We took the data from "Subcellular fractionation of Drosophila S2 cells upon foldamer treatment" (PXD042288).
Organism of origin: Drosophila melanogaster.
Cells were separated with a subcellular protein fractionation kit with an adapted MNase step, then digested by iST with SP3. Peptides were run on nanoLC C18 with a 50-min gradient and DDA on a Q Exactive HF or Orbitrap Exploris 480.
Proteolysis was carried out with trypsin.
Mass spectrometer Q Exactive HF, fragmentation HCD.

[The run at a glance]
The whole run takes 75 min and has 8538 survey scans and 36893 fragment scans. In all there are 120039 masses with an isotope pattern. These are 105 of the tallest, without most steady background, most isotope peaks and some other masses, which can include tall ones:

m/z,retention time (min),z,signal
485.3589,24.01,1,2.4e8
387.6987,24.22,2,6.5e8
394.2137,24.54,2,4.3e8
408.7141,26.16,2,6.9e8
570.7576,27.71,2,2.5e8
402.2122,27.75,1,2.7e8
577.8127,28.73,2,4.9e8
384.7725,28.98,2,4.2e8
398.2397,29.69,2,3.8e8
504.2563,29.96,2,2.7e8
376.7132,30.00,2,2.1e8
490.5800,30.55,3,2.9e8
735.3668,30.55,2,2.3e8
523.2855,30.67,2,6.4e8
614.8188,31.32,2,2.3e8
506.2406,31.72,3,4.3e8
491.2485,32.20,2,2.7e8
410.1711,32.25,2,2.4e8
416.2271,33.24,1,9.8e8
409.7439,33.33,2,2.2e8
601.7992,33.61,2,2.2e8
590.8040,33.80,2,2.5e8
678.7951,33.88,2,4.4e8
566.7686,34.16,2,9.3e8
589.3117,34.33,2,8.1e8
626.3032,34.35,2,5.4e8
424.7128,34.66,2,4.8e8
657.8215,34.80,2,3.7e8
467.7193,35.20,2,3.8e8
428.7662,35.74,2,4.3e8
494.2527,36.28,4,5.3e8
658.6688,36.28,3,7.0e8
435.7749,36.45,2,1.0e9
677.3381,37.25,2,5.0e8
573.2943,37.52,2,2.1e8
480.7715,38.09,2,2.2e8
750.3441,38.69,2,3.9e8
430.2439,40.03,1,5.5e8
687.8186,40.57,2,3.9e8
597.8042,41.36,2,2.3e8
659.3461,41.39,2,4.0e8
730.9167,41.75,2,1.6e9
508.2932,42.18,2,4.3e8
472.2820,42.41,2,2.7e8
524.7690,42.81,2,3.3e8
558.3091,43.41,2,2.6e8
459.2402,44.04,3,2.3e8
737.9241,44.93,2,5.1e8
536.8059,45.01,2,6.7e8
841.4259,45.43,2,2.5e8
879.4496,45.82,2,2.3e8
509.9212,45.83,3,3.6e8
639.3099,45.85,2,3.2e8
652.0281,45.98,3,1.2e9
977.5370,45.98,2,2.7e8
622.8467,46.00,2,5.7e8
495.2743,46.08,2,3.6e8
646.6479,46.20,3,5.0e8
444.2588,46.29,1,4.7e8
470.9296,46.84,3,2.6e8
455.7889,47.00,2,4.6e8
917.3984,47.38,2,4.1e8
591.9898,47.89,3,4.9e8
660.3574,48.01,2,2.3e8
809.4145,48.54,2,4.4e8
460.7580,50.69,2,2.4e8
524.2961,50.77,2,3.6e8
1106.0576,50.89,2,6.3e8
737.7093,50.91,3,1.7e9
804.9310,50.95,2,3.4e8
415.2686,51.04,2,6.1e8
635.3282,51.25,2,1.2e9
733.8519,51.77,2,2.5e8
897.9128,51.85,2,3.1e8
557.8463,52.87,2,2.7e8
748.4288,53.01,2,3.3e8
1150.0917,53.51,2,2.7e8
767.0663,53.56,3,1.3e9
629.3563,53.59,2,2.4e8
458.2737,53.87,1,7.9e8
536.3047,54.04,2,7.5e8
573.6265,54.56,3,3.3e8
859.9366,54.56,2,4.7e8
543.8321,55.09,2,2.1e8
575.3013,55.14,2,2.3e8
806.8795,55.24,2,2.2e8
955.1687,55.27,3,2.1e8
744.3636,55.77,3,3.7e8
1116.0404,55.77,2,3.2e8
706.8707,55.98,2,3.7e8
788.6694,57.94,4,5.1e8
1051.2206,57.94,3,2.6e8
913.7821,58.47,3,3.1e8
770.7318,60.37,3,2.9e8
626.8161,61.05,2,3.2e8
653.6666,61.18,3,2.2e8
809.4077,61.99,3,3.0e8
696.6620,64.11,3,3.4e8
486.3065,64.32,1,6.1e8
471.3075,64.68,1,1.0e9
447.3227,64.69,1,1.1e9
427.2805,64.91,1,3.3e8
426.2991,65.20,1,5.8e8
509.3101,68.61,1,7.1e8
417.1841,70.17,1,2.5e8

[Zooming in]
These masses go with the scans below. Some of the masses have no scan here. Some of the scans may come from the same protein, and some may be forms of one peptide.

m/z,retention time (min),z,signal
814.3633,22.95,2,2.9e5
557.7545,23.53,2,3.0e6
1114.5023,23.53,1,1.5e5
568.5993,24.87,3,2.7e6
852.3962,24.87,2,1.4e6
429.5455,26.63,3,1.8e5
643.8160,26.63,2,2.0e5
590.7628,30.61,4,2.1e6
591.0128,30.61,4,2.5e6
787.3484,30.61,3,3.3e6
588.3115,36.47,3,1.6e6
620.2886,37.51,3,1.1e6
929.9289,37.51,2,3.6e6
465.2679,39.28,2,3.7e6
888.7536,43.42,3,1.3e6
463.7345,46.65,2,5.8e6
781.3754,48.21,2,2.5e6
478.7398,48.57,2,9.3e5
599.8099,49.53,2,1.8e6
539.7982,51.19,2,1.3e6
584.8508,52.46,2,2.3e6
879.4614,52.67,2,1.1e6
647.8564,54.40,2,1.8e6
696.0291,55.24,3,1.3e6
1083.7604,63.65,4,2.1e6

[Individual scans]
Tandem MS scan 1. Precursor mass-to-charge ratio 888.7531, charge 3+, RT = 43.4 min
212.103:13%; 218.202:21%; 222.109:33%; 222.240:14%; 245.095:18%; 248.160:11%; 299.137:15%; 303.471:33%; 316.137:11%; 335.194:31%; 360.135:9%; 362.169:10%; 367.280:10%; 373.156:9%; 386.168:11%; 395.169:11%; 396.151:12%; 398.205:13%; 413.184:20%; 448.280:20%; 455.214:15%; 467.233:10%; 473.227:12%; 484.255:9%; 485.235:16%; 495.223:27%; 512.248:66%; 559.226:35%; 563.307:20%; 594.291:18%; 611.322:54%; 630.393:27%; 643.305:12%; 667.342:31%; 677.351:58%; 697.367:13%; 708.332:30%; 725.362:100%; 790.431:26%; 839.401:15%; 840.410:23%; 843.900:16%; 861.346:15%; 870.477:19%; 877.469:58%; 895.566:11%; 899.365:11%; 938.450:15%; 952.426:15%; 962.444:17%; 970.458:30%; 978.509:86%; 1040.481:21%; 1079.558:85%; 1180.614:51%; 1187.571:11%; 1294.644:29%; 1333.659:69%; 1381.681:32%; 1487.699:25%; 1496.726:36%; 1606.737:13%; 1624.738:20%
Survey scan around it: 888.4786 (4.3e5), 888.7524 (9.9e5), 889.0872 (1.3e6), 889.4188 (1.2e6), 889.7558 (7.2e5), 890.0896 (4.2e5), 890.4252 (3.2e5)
Fragment matches: 212.103: b2, 245.095: int. PM[Oxidation], 248.160: y2, 299.137: b3, 335.194: y3, 373.156: int. PM[Oxidation]AG, 395.169: b4-H2O, 396.151: b4-NH3, 398.205: int. PSNV, 413.184: b4, 448.280: y4, 484.255: a5, 495.223: b5-NH3, 512.248: b5, 563.307: y5, 594.291: b6-NH3, 611.322: b6, 677.351: y6, 697.367: a7, 708.332: b7-NH3, 725.362: b7, 790.431: y7, 839.401: y17-H2O++, 877.469: y8, 938.450: y19-CH4SO++, 952.426: b9-NH3, 970.458: y19++, 978.509: y9, 1040.481: b10, 1079.558: y10, 1180.614: y11, 1294.644: y12, 1381.681: y13, 1496.726: y14, 1606.737: y16-H2O, 1624.738: y16
Proposed peptide: NPSNVVNPM[Oxidation]AGADSNTTTSINDLSTK
Confidence: 99%
Other candidates: none in contention
Source protein: Probable protein phosphatase CG10417 (CG10417, Q7K4Q5)

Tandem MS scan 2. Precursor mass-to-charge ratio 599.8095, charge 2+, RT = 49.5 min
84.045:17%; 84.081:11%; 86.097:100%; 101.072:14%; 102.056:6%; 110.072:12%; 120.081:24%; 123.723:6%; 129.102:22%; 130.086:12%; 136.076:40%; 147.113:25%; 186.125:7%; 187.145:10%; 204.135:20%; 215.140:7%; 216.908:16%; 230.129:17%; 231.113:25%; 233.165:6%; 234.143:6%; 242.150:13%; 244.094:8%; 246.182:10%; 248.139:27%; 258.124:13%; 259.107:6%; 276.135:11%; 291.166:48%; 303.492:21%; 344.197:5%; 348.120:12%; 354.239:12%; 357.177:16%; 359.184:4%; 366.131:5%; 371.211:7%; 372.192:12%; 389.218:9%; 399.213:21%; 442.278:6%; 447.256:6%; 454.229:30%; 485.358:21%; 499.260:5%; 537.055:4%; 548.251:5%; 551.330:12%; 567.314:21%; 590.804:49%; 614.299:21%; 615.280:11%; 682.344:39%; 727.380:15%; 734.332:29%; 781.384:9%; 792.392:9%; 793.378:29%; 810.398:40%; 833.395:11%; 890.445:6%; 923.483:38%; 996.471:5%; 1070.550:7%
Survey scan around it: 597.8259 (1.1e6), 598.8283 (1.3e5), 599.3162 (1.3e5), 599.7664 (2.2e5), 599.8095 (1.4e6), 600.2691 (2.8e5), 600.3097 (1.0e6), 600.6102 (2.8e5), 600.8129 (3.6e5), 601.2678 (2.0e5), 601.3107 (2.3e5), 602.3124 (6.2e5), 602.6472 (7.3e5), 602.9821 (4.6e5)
Fragment matches: 84.045: Imm-Q-NH3, 84.081: Imm-K-NH3, 86.097: Imm-L/I, 101.072: a1, 120.081: Imm-F, 129.102: y1-H2O, 130.086: y1-NH3, 136.076: Imm-Y, 147.113: y1, 186.125: y2-H2O, 204.135: y2, 242.150: int. LQ, 244.094: int. QD, 248.139: a2, 258.124: b2-H2O, 259.107: b2-NH3, 276.135: b2, 291.166: y3, 357.177: int. LQD, 371.211: b3-H2O, 372.192: b3-NH3, 389.218: b3, 454.229: y4, 567.314: y5, 590.804: p-H2O++, 614.299: b5-H2O, 615.280: b5-NH3, 682.344: y6, 727.380: b6-H2O, 792.392: y7-H2O, 793.378: y7-NH3, 810.398: y7, 890.445: b7-H2O, 923.483: y8, 1070.550: y9
Proposed peptide: QFLQDLYSGK
Confidence: 99%
Other candidates: none in contention
Source protein: Endoplasmic reticulum protein 44, isoform A (ERp44, Q95TL8)

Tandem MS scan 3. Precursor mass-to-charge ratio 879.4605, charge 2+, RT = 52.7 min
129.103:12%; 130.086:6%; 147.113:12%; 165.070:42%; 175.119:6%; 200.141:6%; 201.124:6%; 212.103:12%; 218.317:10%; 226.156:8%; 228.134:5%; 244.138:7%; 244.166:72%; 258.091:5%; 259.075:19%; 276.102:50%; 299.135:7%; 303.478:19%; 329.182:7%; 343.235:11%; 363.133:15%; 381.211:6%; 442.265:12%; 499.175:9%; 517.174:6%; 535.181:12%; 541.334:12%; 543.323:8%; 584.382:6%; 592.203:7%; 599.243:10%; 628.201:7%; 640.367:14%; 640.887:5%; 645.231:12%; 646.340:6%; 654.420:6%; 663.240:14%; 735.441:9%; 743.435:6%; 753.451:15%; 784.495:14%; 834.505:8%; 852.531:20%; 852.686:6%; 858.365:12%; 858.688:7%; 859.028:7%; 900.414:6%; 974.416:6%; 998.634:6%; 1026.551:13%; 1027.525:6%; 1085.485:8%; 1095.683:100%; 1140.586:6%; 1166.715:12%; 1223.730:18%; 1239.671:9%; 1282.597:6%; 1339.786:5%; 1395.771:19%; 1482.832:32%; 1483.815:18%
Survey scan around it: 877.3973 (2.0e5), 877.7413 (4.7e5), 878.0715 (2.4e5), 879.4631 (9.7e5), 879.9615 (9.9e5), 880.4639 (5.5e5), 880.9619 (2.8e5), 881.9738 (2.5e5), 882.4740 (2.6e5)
Fragment matches: 129.103: y1-H2O, 130.086: y1-NH3, 147.113: y1, 201.124: int. IS, 212.103: b2-CH4SO, 226.156: y2-H2O, 244.166: y2, 258.091: b2-H2O, 259.075: b2-NH3, 276.102: b2, 299.135: b3-CH4SO, 329.182: int. SLQ, 343.235: y3, 363.133: b3, 442.265: int. ISLQ, 517.174: b5-H2O, 535.181: b5, 584.382: y5, 592.203: b6, 599.243: b7-CH4SO, 640.367: int. PTISLQ, 645.231: b7-H2O, 663.240: b7, 784.495: y7, 974.416: b10, 998.634: y9, 1095.683: y10, 1166.715: y11, 1223.730: y12, 1395.771: y14, 1482.832: y15
Proposed peptide: M[Oxidation]QSGDGAPTISLQLVPK
Confidence: 99%
Other candidates: none in contention
Source protein: Phosphopantothenoylcysteine synthetase, isoform C (Ppcs, E2QD26)

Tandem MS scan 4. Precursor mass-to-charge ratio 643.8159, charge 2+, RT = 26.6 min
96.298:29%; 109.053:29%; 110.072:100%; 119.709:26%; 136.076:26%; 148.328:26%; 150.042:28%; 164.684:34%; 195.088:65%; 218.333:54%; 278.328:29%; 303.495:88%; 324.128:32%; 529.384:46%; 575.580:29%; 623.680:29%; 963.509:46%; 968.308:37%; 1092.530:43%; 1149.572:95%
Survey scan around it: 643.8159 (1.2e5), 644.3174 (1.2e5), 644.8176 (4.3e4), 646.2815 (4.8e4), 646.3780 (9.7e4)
Fragment matches: 110.072: Imm-H, 195.088: b2, 324.128: b3, 963.509: y8, 1092.530: y9, 1149.572: y10
Proposed peptide: HGEFISNAQQR
Confidence: 90%
Other candidates: none in contention
Source protein: Phosphopantothenoylcysteine synthetase, isoform C (Ppcs, E2QD26)

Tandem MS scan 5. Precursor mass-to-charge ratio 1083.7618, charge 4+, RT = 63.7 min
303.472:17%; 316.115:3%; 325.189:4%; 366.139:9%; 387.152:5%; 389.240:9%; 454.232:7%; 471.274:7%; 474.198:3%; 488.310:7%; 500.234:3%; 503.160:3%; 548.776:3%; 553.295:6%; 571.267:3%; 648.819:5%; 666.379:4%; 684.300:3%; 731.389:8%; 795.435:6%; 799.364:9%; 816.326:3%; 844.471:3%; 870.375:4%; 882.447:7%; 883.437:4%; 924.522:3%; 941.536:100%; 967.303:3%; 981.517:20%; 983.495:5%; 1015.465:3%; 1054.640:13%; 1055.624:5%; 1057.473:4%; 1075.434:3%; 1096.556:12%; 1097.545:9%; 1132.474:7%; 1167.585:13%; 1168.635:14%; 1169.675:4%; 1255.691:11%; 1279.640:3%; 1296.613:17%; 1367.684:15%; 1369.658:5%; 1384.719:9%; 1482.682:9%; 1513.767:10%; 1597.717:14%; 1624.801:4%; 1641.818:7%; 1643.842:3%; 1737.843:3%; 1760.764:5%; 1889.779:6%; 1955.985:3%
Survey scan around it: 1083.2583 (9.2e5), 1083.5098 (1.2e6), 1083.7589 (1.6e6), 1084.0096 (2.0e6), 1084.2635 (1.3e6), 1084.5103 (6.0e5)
Fragment matches: 316.115: int. DAE, 325.189: int. NLP, 387.152: int. QEE, 389.240: y3, 454.232: int. PLNE, 471.274: y8++, 488.310: y4, 500.234: int. ELQE, 503.160: int. EEED, 548.776: b10++, 553.295: int. PLNEV, 648.819: b12++, 666.379: int. PLNEVL, 731.389: y6, 799.364: b15++, 844.471: y7, 882.447: b8, 924.522: y8-NH3, 941.536: y8, 981.517: b9, 1096.556: b10, 1167.585: b11, 1168.635: y10, 1255.691: y11, 1296.613: b12, 1367.684: b13, 1384.719: y12, 1482.682: b14, 1513.767: y13, 1597.717: b15, 1624.801: y14-NH3, 1641.818: y14, 1760.764: b16
Proposed peptide: ILAGEHNFVDAEADDYEEEDLAELQEESNLPLNEVLEK with an M+2 precursor
Confidence: 98%
Other candidates: none in contention
Source protein: Probable protein phosphatase CG10417 (CG10417, Q7K4Q5)

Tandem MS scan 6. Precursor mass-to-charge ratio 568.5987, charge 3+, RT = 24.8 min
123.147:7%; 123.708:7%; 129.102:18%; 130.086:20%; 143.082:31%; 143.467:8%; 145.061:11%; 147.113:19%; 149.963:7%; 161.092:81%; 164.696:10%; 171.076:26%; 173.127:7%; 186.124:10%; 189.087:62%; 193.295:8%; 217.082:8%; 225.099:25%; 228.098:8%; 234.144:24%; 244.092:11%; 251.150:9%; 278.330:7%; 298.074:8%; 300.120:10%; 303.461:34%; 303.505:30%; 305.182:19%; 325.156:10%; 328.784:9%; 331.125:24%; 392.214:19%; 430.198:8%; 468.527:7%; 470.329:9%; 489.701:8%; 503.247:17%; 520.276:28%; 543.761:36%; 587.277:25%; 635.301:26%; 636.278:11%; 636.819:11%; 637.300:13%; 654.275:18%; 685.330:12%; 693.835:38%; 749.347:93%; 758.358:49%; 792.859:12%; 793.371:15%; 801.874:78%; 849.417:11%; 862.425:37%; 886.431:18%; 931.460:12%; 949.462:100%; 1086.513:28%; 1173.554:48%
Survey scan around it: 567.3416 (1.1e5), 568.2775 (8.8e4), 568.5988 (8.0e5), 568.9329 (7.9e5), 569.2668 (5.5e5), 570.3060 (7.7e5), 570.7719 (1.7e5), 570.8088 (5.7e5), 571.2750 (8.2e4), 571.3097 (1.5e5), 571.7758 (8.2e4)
Fragment matches: 129.102: y1-H2O, 130.086: y1-NH3, 147.113: y1, 161.092: a2, 171.076: b2-H2O, 189.087: b2, 217.082: int. SE, 225.099: int. SH, 234.144: y2, 244.092: int. EN, 300.120: b3-H2O, 305.182: y3, 331.125: int. SEN, 392.214: y4, 503.247: y5-NH3, 520.276: y5, 543.761: y10++, 587.277: y11++, 635.301: y6, 636.819: y12++, 685.330: y13-NH3++, 693.835: y13++, 749.347: y7, 758.358: y14++, 792.859: y15-H2O++, 793.371: y15-NH3++, 801.874: y15++, 862.425: y8, 931.460: y9-H2O, 949.462: y9, 1086.513: y10, 1173.554: y11
Proposed peptide: TSENVSHSLNDQSASK
Confidence: 99%
Other candidates: none in contention
Source protein: Probable protein phosphatase CG10417 (CG10417, Q7K4Q5)

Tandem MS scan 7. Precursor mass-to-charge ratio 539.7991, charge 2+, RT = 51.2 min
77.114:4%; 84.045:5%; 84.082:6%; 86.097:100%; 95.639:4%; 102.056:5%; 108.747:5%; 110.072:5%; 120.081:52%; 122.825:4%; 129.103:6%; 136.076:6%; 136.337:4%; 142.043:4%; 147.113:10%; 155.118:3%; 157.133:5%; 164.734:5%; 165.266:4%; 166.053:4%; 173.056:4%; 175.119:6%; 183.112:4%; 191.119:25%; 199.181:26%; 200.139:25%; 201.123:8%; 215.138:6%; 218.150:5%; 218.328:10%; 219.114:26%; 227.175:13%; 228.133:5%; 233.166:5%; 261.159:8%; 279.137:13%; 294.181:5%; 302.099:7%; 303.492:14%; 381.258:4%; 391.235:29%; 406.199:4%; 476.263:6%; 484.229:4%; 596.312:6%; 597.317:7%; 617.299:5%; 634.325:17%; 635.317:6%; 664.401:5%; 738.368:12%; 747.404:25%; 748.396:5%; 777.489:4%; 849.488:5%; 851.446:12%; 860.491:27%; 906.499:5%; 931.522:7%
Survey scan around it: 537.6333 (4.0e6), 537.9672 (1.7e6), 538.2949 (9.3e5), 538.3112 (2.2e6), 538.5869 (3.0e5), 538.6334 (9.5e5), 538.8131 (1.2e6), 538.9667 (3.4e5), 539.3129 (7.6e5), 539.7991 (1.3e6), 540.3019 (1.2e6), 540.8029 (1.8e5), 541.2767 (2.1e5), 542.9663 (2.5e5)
Fragment matches: 84.045: Imm-E-H2O, 84.082: Imm-K-NH3, 86.097: Imm-L/I, 102.056: Imm-E, 120.081: Imm-F, 129.103: y1-H2O, 147.113: y1, 191.119: a2, 199.181: int. II-CO, 200.139: int. IN-CO, 219.114: b2, 227.175: int. II, 228.133: int. IN, 294.181: y2, 391.235: y3, 617.299: y5-NH3, 634.325: y5, 747.404: y6, 860.491: y7, 931.522: y8
Proposed peptide: FAIINEPFK
Confidence: 99%
Other candidates: none in contention
Source protein: Chromodomain-helicase-DNA-binding protein Mi-2 homolog (Mi-2, O97159)

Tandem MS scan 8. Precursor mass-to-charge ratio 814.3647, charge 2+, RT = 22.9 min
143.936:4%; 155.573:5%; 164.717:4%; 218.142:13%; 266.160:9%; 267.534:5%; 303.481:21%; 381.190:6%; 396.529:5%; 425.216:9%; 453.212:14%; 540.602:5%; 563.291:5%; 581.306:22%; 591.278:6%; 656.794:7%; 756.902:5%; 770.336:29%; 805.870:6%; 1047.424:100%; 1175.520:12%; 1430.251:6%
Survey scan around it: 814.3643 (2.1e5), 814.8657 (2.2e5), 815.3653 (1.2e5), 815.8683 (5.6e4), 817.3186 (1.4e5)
Fragment matches: 266.160: int. HK, 381.190: int. DHK, 425.216: a4, 453.212: b4, 563.291: b5-H2O, 581.306: b5, 591.278: y5, 656.794: y11++, 1047.424: y9, 1175.520: y10
Proposed peptide: SIDHKPEDDEEASR
Confidence: 90%
Other candidates: none in contention
Source protein: Probable protein phosphatase CG10417 (CG10417, Q7K4Q5)

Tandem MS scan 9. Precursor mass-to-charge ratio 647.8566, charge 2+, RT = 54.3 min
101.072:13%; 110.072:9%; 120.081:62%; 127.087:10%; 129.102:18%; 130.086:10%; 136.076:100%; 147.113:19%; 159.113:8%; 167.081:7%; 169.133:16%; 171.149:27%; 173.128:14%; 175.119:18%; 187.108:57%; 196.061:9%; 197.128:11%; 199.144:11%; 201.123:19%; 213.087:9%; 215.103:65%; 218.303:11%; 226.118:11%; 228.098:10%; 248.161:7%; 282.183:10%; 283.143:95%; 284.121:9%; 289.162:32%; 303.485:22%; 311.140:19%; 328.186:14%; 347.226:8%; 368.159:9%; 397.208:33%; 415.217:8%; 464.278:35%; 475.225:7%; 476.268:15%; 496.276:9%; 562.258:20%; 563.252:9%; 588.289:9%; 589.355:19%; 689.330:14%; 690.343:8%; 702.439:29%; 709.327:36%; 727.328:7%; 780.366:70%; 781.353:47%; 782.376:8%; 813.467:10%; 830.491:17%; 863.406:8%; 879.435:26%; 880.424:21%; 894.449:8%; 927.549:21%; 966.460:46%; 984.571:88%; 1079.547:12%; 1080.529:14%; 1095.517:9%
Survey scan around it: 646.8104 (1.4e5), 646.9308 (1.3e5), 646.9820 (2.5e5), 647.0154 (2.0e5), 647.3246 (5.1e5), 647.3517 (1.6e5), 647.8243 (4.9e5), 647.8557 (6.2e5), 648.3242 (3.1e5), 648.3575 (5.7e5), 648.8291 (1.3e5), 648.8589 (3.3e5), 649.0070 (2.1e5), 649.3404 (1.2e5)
Fragment matches: 101.072: Imm-Q, 120.081: Imm-F, 129.102: y1-H2O, 130.086: y1-NH3, 136.076: Imm-Y, 147.113: y1, 283.143: a2, 311.140: b2, 347.226: y3, 368.159: b3, 464.278: y8++, 476.268: y4, 589.355: y5, 689.330: b6-NH3, 702.439: y6, 813.467: y7-NH3, 830.491: y7, 927.549: y8, 984.571: y9
Proposed peptide: YFGPQLLETVK
Confidence: 99%
Other candidates: none in contention
Source protein: DNA-directed RNA polymerase II subunit RPB7 (Polr2G, Q9VFB5)
Probable second peptide in the scan: DVLSVAFSADNR (2+), giving 175.119: y1, 215.103: b2, 289.162: y2, 328.186: b3, 415.217: b4, 475.225: y4, 562.258: y5, 709.327: y6, 780.366: y7, 879.435: y8, 966.460: y9, 1079.547: y10

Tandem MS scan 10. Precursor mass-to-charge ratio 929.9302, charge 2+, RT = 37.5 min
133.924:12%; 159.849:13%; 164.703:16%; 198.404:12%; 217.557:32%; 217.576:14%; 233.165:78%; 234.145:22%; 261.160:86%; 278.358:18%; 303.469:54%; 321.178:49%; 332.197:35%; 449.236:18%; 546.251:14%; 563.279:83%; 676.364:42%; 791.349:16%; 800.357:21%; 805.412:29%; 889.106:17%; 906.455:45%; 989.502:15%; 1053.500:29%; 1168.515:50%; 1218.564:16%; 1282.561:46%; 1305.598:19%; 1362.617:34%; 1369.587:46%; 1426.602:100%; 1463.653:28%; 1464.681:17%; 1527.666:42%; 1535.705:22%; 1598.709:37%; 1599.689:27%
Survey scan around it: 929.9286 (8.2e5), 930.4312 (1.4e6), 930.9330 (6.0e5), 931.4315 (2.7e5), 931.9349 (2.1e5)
Fragment matches: 233.165: a2, 234.145: y2, 261.160: b2, 321.178: y3, 332.197: b3, 449.236: y4, 546.251: y5-NH3, 563.279: y5, 676.364: y6, 791.349: y15-NH3++, 805.412: y7, 906.455: y8, 1053.500: y9, 1168.515: y10, 1218.564: y11-CH4SO, 1282.561: y11, 1305.598: y12-CH4SO, 1362.617: y13-CH4SO, 1369.587: y12, 1426.602: y13, 1463.653: y14-CH4SO, 1527.666: y14, 1598.709: y15
Proposed peptide: LFATGSNDM[Oxidation]TELNQSSK
Confidence: 99%
Other candidates: none in contention
Source protein: Probable protein phosphatase CG10417 (CG10417, Q7K4Q5)

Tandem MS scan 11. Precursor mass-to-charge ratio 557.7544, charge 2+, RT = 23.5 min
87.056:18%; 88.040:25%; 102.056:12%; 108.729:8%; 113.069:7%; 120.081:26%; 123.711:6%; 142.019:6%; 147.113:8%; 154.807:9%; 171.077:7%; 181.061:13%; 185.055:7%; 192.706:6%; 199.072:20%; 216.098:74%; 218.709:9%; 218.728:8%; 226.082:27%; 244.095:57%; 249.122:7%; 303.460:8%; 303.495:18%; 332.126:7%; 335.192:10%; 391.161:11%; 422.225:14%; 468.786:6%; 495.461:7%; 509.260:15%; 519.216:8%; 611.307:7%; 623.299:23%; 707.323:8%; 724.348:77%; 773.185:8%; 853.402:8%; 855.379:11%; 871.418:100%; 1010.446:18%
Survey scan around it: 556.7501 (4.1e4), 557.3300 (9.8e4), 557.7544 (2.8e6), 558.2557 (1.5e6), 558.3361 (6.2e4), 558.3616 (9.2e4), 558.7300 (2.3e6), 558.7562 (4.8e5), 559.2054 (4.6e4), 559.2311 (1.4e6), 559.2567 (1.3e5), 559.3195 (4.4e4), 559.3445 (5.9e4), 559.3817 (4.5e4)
Fragment matches: 87.056: a1, 102.056: Imm-E, 120.081: Imm-F, 147.113: y1, 216.098: a2, 226.082: b2-H2O, 244.095: b2, 249.122: int. FT, 335.192: y3, 391.161: b3, 422.225: y4, 509.260: y5, 623.299: y6, 707.323: y7-NH3, 724.348: y7, 853.402: y8-H2O, 871.418: y8
Proposed peptide: NEFTNSSTSK
Confidence: 99%
Other candidates: none in contention
Source protein: Probable protein phosphatase CG10417 (CG10417, Q7K4Q5)

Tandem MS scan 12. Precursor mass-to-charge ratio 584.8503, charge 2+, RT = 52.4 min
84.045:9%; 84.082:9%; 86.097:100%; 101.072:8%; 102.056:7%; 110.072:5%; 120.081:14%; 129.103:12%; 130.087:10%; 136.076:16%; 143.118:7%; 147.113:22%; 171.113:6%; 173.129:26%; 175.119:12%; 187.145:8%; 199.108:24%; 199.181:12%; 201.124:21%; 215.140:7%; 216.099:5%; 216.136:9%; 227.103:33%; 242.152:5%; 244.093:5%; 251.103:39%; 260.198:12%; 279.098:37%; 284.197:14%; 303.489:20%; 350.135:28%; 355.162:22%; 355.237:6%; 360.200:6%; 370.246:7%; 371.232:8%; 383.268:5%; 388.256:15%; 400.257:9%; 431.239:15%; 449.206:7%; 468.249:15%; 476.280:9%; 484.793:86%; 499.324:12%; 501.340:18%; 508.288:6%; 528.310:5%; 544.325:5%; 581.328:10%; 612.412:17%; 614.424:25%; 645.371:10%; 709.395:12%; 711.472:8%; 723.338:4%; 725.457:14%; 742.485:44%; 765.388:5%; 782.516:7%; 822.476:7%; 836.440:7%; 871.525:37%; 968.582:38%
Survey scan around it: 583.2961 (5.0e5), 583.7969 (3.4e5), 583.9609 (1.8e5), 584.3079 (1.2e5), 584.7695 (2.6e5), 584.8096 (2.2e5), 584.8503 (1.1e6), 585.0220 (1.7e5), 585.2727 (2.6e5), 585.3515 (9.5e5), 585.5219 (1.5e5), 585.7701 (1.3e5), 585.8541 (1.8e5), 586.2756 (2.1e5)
Fragment matches: 84.045: Imm-E-H2O, 84.082: Imm-K-NH3, 86.097: Imm-L/I, 101.072: Imm-Q, 102.056: Imm-E, 129.103: y1-H2O, 130.087: y1-NH3, 147.113: y1, 173.129: a2, 199.108: int. PE-CO, 201.124: b2, 227.103: int. PE, 242.152: int. QL, 260.198: y2, 355.162: int. PEQ, 355.237: int. QLI, 370.246: y3-H2O, 371.232: y3-NH3, 388.256: y3, 468.249: int. PEQL, 476.280: y8-NH3++, 484.793: y8++, 501.340: y4, 528.310: y9++, 581.328: int. PEQLI, 614.424: y5, 725.457: y6-NH3, 742.485: y6, 871.525: y7, 968.582: y8
Proposed peptide: LSPEQLIQIK
Confidence: 99%
Other candidates: none in contention
Source protein: Probable prefoldin subunit 5 (Pfdn5, Q9VCZ8)

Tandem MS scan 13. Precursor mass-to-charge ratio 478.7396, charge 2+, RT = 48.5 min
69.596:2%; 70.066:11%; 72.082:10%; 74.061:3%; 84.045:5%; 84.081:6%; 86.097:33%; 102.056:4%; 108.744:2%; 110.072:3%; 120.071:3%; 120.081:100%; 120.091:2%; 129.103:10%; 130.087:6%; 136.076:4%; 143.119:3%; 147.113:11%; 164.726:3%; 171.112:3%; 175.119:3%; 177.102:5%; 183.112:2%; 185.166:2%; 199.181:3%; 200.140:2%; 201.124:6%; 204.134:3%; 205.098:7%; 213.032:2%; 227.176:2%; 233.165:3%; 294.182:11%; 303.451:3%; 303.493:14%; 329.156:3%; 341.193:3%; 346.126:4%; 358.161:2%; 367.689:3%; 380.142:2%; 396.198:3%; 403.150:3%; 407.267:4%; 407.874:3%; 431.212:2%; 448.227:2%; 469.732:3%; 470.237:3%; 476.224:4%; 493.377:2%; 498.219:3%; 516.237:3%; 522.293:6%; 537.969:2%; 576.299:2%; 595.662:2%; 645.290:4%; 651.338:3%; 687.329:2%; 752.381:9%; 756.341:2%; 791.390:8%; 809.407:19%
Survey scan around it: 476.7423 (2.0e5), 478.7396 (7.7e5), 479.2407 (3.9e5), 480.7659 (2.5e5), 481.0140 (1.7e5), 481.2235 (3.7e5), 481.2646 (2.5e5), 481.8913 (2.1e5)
Fragment matches: 74.061: Imm-T, 84.045: Imm-E-H2O, 84.081: Imm-K-NH3, 86.097: Imm-L/I, 102.056: Imm-E, 120.081: Imm-F, 129.103: y1-H2O, 130.087: y1-NH3, 147.113: y1, 177.102: a2, 205.098: b2, 294.182: y2, 346.126: int. TED, 358.161: int. EDL, 367.689: y6-H2O++, 396.198: y7-H2O++, 403.150: int. GTED, 407.267: y3, 469.732: p-H2O++, 470.237: p-H2O++ 13C, 522.293: y4, 645.290: b6-H2O, 651.338: y5, 752.381: y6, 791.390: y7-H2O, 809.407: y7
Proposed peptide: FGTEDLFK
Confidence: 99%
Other candidates: none in contention
Source protein: Chromodomain-helicase-DNA-binding protein Mi-2 homolog (Mi-2, O97159) (or a close relative)

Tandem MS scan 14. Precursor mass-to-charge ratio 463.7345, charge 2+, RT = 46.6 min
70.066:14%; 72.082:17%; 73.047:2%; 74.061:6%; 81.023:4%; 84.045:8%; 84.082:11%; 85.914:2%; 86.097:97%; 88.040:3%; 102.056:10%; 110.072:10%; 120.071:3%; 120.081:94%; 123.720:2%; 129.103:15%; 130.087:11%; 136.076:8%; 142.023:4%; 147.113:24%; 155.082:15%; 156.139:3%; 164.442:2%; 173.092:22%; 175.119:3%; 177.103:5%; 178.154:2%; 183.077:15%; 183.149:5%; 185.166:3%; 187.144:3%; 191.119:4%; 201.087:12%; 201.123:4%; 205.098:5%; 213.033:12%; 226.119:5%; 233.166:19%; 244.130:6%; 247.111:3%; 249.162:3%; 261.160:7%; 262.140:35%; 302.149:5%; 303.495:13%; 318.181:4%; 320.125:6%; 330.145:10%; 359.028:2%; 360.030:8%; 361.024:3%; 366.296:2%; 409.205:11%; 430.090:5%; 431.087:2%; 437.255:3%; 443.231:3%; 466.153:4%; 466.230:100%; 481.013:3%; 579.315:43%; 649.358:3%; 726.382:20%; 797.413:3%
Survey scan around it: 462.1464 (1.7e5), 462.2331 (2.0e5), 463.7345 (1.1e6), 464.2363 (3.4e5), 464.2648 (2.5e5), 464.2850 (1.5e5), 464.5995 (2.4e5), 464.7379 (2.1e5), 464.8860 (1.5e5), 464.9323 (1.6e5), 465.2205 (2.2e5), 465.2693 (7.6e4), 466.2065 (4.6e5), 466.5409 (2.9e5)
Fragment matches: 84.045: Imm-E-H2O, 84.082: Imm-K-NH3, 86.097: Imm-L/I, 88.040: Imm-D, 102.056: a1, 120.081: Imm-F, 129.103: y1-H2O, 130.087: y1-NH3, 147.113: y1, 173.092: a2, 177.103: int. GF-CO, 183.077: b2-H2O, 201.087: b2, 205.098: int. GF, 233.166: int. FL-CO, 244.130: y2-H2O, 261.160: int. FL, 262.140: y2, 318.181: int. FLG, 320.125: int. GFD, 330.145: b3-H2O, 409.205: y3, 443.231: b4-H2O, 466.230: y4, 579.315: y5, 726.382: y6, 797.413: y7
Proposed peptide: EAFLGFDK
Confidence: 99%
Other candidates: none in contention
Source protein: Probable protein phosphatase CG10417 (CG10417, Q7K4Q5)

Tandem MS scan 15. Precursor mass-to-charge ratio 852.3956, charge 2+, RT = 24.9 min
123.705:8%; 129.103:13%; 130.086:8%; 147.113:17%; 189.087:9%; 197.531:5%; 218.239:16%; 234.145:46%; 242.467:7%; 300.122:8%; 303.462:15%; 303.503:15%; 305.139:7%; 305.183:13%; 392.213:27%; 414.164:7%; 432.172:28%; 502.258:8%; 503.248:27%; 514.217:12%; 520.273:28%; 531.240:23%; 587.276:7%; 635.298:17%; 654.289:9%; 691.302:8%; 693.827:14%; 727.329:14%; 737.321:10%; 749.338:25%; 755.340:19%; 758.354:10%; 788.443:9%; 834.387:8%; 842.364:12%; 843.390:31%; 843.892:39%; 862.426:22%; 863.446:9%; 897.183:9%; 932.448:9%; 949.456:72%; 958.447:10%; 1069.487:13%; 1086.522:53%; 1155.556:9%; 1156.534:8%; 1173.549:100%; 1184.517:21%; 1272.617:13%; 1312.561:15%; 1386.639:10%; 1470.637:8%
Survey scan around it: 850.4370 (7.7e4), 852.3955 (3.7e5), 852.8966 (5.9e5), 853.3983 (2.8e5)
The same neutral mass as scan 6, at another charge and at about the same time. The peaks in common include scan 6's y7, y8, y9, y10, y11, y11++, y13++ and y14++.
Fragment matches: 129.103: y1-H2O, 130.086: y1-NH3, 147.113: y1, 189.087: b2, 234.145: y2, 300.122: b3-H2O, 305.183: y3, 392.213: y4, 414.164: b4-H2O, 432.172: b4, 502.258: y5-H2O, 503.248: y5-NH3, 514.217: b5-NH3, 520.273: y5, 531.240: b5, 587.276: y11++, 635.298: y6, 691.302: b13-H2O++, 693.827: y13++, 737.321: b7-H2O, 749.338: y7, 755.340: b7, 758.354: y14++, 842.364: b8, 843.390: p-H2O++, 843.892: p-H2O++ 13C, 862.426: y8, 949.456: y9, 1069.487: b10, 1086.522: y10, 1156.534: y11-NH3, 1173.549: y11, 1184.517: b11, 1272.617: y12, 1312.561: b12, 1470.637: b14
Proposed peptide: TSENVSHSLNDQSASK
Confidence: 99%
Other candidates: none in contention
Source protein: Probable protein phosphatase CG10417 (CG10417, Q7K4Q5)

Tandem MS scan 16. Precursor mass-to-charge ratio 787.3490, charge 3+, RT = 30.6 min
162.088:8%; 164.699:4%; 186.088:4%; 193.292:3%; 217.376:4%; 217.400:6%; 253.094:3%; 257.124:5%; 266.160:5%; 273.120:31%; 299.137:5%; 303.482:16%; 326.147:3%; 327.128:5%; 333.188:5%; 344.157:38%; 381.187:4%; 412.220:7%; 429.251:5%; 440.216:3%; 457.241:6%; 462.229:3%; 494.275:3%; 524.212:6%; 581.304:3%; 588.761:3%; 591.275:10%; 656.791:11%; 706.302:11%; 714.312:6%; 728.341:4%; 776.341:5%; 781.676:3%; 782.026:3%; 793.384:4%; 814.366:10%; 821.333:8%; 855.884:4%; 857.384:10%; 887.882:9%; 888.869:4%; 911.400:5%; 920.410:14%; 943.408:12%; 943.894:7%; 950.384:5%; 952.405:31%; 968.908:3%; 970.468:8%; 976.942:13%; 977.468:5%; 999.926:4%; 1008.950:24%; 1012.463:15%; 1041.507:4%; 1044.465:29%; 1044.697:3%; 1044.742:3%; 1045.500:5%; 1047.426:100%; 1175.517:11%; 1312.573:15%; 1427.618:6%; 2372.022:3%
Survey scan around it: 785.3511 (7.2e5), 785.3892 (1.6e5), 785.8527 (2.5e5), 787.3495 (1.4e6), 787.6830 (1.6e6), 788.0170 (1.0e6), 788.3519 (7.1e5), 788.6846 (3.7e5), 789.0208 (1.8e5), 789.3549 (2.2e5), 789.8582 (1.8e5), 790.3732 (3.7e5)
Compared with scan 8, the neutral mass is about 732.31 Da heavier. The peaks in common include that scan's y5, y9, y10 and y11++.
Fragment matches: 186.088: int. GQ, 253.094: int. DH, 257.124: int. GQA, 266.160: int. HK, 273.120: b3, 326.147: b4-H2O, 327.128: b4-NH3, 333.188: y3, 344.157: b4, 381.187: int. DHK, 440.216: b5-NH3, 457.241: b5, 462.229: y4, 494.275: int. IDHK, 524.212: y9++, 591.275: y5, 656.791: y11++, 706.302: y6, 714.312: y12++, 781.676: p-NH3+++, 814.366: y14++, 821.333: y7, 855.884: y15-CH4SO++, 887.882: y15++, 920.410: y16-CH4SO++, 943.408: y16-H2O++, 943.894: y16-NH3++, 950.384: y8, 952.405: y16++, 976.942: y17-CH4SO++, 999.926: y17-H2O++, 1008.950: y17++, 1012.463: y18-CH4SO++, 1044.465: y18++, 1047.426: y9, 1175.517: y10, 1312.573: y11, 1427.618: y12
Proposed peptide: SGQAIEM[Oxidation]SIDHKPEDDEEASR
Confidence: 99%
Other candidates: none in contention
Source protein: Probable protein phosphatase CG10417 (CG10417, Q7K4Q5)

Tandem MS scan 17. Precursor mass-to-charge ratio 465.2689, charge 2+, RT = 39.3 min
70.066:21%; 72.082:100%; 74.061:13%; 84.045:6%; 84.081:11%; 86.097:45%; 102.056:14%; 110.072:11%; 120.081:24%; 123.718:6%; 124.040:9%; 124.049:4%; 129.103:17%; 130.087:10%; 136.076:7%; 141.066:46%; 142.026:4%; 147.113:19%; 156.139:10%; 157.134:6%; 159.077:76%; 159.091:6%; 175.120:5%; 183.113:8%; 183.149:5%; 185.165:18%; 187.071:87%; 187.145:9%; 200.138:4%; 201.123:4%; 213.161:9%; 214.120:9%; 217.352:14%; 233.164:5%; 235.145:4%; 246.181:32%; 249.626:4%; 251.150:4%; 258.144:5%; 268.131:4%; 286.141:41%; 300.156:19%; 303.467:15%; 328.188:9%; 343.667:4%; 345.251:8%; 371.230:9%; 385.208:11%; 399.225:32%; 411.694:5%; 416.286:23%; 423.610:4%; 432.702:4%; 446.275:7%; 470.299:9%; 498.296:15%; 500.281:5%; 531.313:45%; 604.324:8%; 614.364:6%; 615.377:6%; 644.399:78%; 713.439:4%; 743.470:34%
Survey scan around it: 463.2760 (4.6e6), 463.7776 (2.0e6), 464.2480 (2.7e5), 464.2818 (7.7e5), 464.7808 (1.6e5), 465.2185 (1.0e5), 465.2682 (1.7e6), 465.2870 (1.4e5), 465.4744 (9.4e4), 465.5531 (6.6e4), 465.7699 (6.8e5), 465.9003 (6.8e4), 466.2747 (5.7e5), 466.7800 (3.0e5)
Fragment matches: 72.082: Imm-V, 84.045: Imm-E-H2O, 84.081: Imm-K-NH3, 86.097: Imm-L/I, 102.056: Imm-E, 129.103: y1-H2O, 130.087: y1-NH3, 147.113: y1, 159.077: a2, 185.165: int. VL-CO, 187.071: b2, 213.161: int. VL, 246.181: y2, 258.144: a3, 268.131: b3-H2O, 286.141: b3, 300.156: int. LDA, 328.188: int. VLD, 345.251: y3, 371.230: a4, 385.208: int. DAVV, 399.225: b4, 416.286: y4, 531.313: y5, 644.399: y6, 743.470: y7
Proposed peptide: GEVLDAVVK
Confidence: 99%
Other candidates: none in contention
Source protein: DNA-directed RNA polymerase II subunit RPB7 (Polr2G, Q9VFB5)

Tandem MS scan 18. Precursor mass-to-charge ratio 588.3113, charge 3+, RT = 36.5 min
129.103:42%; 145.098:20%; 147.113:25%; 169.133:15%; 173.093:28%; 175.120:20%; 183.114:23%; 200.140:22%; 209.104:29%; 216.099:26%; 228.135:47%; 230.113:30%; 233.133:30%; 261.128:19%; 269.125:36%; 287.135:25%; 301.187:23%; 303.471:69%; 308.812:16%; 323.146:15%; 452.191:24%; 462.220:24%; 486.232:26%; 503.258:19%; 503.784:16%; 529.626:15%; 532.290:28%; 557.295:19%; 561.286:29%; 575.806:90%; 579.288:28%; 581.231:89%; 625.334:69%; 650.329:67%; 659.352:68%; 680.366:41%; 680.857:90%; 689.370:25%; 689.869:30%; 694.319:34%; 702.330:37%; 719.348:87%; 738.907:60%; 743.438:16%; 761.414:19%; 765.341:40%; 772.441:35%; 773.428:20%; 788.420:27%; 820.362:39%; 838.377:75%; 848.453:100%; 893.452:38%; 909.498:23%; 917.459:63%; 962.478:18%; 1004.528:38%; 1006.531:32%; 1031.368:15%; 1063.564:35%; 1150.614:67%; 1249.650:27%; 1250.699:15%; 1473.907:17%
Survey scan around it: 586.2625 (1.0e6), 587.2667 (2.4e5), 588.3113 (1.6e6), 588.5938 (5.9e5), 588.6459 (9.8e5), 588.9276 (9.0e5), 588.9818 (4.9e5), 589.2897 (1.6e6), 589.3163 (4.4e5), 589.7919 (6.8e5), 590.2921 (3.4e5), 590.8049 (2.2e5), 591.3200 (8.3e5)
Fragment matches: 175.120: y1, 269.125: b3-H2O, 287.135: b3, 503.784: y8++, 532.290: y9++, 575.806: y10++, 625.334: y11++, 659.352: y5, 680.366: y12-H2O++, 680.857: y12-NH3++, 689.370: y12++, 689.869: y12++ 13C, 738.907: y13++, 772.441: y6, 909.498: y7, 1006.531: y8, 1063.564: y9, 1150.614: y10, 1249.650: y11
Proposed peptide: ASQVQVSGPHIENLQR
Confidence: 99%
Other candidates: none in contention
Source protein: Pyrroline-5-carboxylate reductase (P5cr, Q6NP47)

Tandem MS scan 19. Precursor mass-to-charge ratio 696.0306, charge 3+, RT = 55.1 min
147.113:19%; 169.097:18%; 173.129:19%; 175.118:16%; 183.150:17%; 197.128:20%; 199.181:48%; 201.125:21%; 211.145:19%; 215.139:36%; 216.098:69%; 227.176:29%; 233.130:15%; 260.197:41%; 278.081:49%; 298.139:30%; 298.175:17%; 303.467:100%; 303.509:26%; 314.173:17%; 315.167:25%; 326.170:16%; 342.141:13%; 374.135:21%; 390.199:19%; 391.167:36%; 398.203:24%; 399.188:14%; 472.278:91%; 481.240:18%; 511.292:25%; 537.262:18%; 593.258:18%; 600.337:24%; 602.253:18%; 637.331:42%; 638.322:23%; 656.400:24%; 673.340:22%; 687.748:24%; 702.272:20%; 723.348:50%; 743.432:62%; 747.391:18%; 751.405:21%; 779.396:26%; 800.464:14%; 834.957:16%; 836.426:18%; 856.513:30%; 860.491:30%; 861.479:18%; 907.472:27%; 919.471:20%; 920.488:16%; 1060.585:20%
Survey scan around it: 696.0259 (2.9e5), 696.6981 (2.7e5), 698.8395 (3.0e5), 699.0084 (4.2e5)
Fragment matches: 147.113: y1, 216.098: b2, 260.197: y2, 298.139: b3-NH3, 315.167: b3, 326.170: int. LPD, 398.203: b4-H2O, 399.188: b4-NH3, 472.278: y4, 511.292: b5-H2O, 656.400: y6, 743.432: y7, 779.396: y14++, 856.513: y8
Proposed peptide: TNVTLPAEEQM[Oxidation]ISALPDIK
Confidence: 99%
Other candidates: none in contention
Source protein: Probable protein phosphatase CG10417 (CG10417, Q7K4Q5)

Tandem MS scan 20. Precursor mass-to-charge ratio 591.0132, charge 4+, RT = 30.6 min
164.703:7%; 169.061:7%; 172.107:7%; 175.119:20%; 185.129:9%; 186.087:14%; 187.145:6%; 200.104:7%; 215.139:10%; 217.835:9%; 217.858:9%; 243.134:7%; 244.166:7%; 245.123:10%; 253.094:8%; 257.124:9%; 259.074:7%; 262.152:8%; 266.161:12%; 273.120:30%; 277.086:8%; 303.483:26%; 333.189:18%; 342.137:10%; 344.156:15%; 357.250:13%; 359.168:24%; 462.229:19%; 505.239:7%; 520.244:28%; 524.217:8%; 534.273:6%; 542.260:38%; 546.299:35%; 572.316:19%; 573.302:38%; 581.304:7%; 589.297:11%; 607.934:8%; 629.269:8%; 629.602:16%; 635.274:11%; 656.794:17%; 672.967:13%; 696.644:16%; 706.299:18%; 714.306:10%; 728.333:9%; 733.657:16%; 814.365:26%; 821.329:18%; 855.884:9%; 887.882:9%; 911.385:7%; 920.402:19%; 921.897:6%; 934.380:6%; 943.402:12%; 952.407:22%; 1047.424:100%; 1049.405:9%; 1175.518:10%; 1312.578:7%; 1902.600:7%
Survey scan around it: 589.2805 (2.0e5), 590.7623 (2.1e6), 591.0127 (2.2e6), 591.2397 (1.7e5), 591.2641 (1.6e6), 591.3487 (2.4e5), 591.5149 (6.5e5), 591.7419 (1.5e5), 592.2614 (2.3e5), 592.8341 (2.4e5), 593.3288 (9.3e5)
Fragment matches: 172.107: int. QA-CO, 175.119: y1, 185.129: int. AI, 186.087: int. GQ, 200.104: int. QA, 215.139: int. IE-CO, 243.134: int. IE, 245.123: a3, 253.094: int. DH, 257.124: int. GQA, 259.074: int. EM[Oxidation]-H2O, 262.152: y2, 266.161: int. HK, 273.120: b3, 277.086: int. EM[Oxidation], 333.189: y3, 344.156: b4, 462.229: y4, 524.217: y9++, 635.274: y16+++, 656.794: y11++, 672.967: y17+++, 696.644: y18+++, 706.299: y6, 714.306: y12++, 814.365: y14++, 821.329: y7, 855.884: y15-CH4SO++, 887.882: y15++, 920.402: y16-CH4SO++, 943.402: y16-H2O++, 952.407: y16++, 1047.424: y9, 1175.518: y10, 1312.578: y11
Proposed peptide: SGQAIEM[Oxidation]SIDHKPEDDEEASR with an M+1 precursor
Confidence: 99%
Other candidates: none in contention
Source protein: Probable protein phosphatase CG10417 (CG10417, Q7K4Q5)

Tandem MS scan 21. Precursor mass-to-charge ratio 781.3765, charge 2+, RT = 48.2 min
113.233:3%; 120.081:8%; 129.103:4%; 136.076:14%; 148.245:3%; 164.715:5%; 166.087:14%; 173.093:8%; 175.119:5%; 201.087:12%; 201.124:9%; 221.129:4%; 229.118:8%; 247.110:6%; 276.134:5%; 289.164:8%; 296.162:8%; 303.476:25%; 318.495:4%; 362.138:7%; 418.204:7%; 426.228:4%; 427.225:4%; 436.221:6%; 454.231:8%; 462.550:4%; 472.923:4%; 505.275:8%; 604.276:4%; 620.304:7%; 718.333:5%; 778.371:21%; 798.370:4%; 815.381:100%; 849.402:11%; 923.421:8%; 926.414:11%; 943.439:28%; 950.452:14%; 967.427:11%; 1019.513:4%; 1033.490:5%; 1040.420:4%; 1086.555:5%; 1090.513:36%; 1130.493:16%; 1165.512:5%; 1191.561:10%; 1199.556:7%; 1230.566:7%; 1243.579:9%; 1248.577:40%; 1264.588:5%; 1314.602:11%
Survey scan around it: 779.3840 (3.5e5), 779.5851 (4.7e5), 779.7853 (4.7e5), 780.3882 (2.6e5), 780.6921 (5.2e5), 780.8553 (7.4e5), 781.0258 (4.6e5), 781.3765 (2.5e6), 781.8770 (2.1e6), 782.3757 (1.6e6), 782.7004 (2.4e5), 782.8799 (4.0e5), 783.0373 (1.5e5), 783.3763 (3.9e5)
Fragment matches: 120.081: Imm-F, 173.093: a2, 175.119: y1, 201.087: b2, 276.134: int. FQ, 289.164: y2, 296.162: b3-H2O, 418.204: y3, 454.231: b5-H2O, 718.333: y5, 815.381: y6, 926.414: y7-NH3, 943.439: y7, 1090.513: y8, 1191.561: y9, 1230.566: y10-H2O, 1248.577: y10
Proposed peptide: EALGTFQPNWENR
Confidence: 99%
Other candidates: none in contention
Source protein: Probable prefoldin subunit 5 (Pfdn5, Q9VCZ8)

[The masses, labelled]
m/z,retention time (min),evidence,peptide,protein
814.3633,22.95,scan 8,SIDHKPEDDEEASR,CG10417
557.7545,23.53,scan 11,NEFTNSSTSK,CG10417
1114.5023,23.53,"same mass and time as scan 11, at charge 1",NEFTNSSTSK,CG10417
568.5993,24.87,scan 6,TSENVSHSLNDQSASK,CG10417
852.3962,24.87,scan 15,TSENVSHSLNDQSASK,CG10417
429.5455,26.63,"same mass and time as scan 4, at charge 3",HGEFISNAQQR,Ppcs
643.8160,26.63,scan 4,HGEFISNAQQR,Ppcs
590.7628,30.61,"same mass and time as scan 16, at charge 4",SGQAIEM[Oxidation]SIDHKPEDDEEASR,CG10417
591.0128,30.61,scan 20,SGQAIEM[Oxidation]SIDHKPEDDEEASR with an M+1 precursor,CG10417
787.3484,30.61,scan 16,SGQAIEM[Oxidation]SIDHKPEDDEEASR,CG10417
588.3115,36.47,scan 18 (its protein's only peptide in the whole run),ASQVQVSGPHIENLQR,P5cr (rests on one peptide)
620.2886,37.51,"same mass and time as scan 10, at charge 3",LFATGSNDM[Oxidation]TELNQSSK,CG10417
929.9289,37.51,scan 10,LFATGSNDM[Oxidation]TELNQSSK,CG10417
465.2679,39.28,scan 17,GEVLDAVVK,Polr2G
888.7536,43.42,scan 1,NPSNVVNPM[Oxidation]AGADSNTTTSINDLSTK,CG10417
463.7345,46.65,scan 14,EAFLGFDK,CG10417
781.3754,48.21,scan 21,EALGTFQPNWENR,Pfdn5
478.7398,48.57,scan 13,FGTEDLFK,Mi-2 (or a close relative)
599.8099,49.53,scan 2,QFLQDLYSGK,ERp44
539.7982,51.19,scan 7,FAIINEPFK,Mi-2
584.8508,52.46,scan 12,LSPEQLIQIK,Pfdn5
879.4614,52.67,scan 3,M[Oxidation]QSGDGAPTISLQLVPK,Ppcs
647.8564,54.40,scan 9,YFGPQLLETVK,Polr2G
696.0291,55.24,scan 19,TNVTLPAEEQM[Oxidation]ISALPDIK,CG10417
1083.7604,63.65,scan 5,ILAGEHNFVDAEADDYEEEDLAELQEESNLPLNEVLEK with an M+2 precursor,CG10417

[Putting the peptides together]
- Scans 1, 5, 6, 8, 10, 11, 14, 15, 16, 19 and 20: 9 peptides of Probable protein phosphatase CG10417 (CG10417, Q7K4Q5). These scans cover residues 93-100, 113-150, 226-251, 284-310, 421-441, 472-490 and 587-602 of its 662 residues.
- Scans 3 and 4: 2 peptides of Phosphopantothenoylcysteine synthetase, isoform C (Ppcs, E2QD26). These scans cover residues 195-211 and 302-312 of its 373 residues.
- Scans 7 and 13: 2 peptides of Chromodomain-helicase-DNA-binding protein Mi-2 homolog (Mi-2, O97159). These scans cover residues 1223-1230 and 1788-1796 of its 1982 residues. 1 of the peptides could also come from a close relative.
- Scans 9 and 17: 2 peptides of DNA-directed RNA polymerase II subunit RPB7 (Polr2G, Q9VFB5). These scans cover residues 17-27 and 82-90 of its 173 residues.
- Scans 12 and 21: 2 peptides of Probable prefoldin subunit 5 (Pfdn5, Q9VCZ8). These scans cover residues 19-28 and 57-69 of its 168 residues.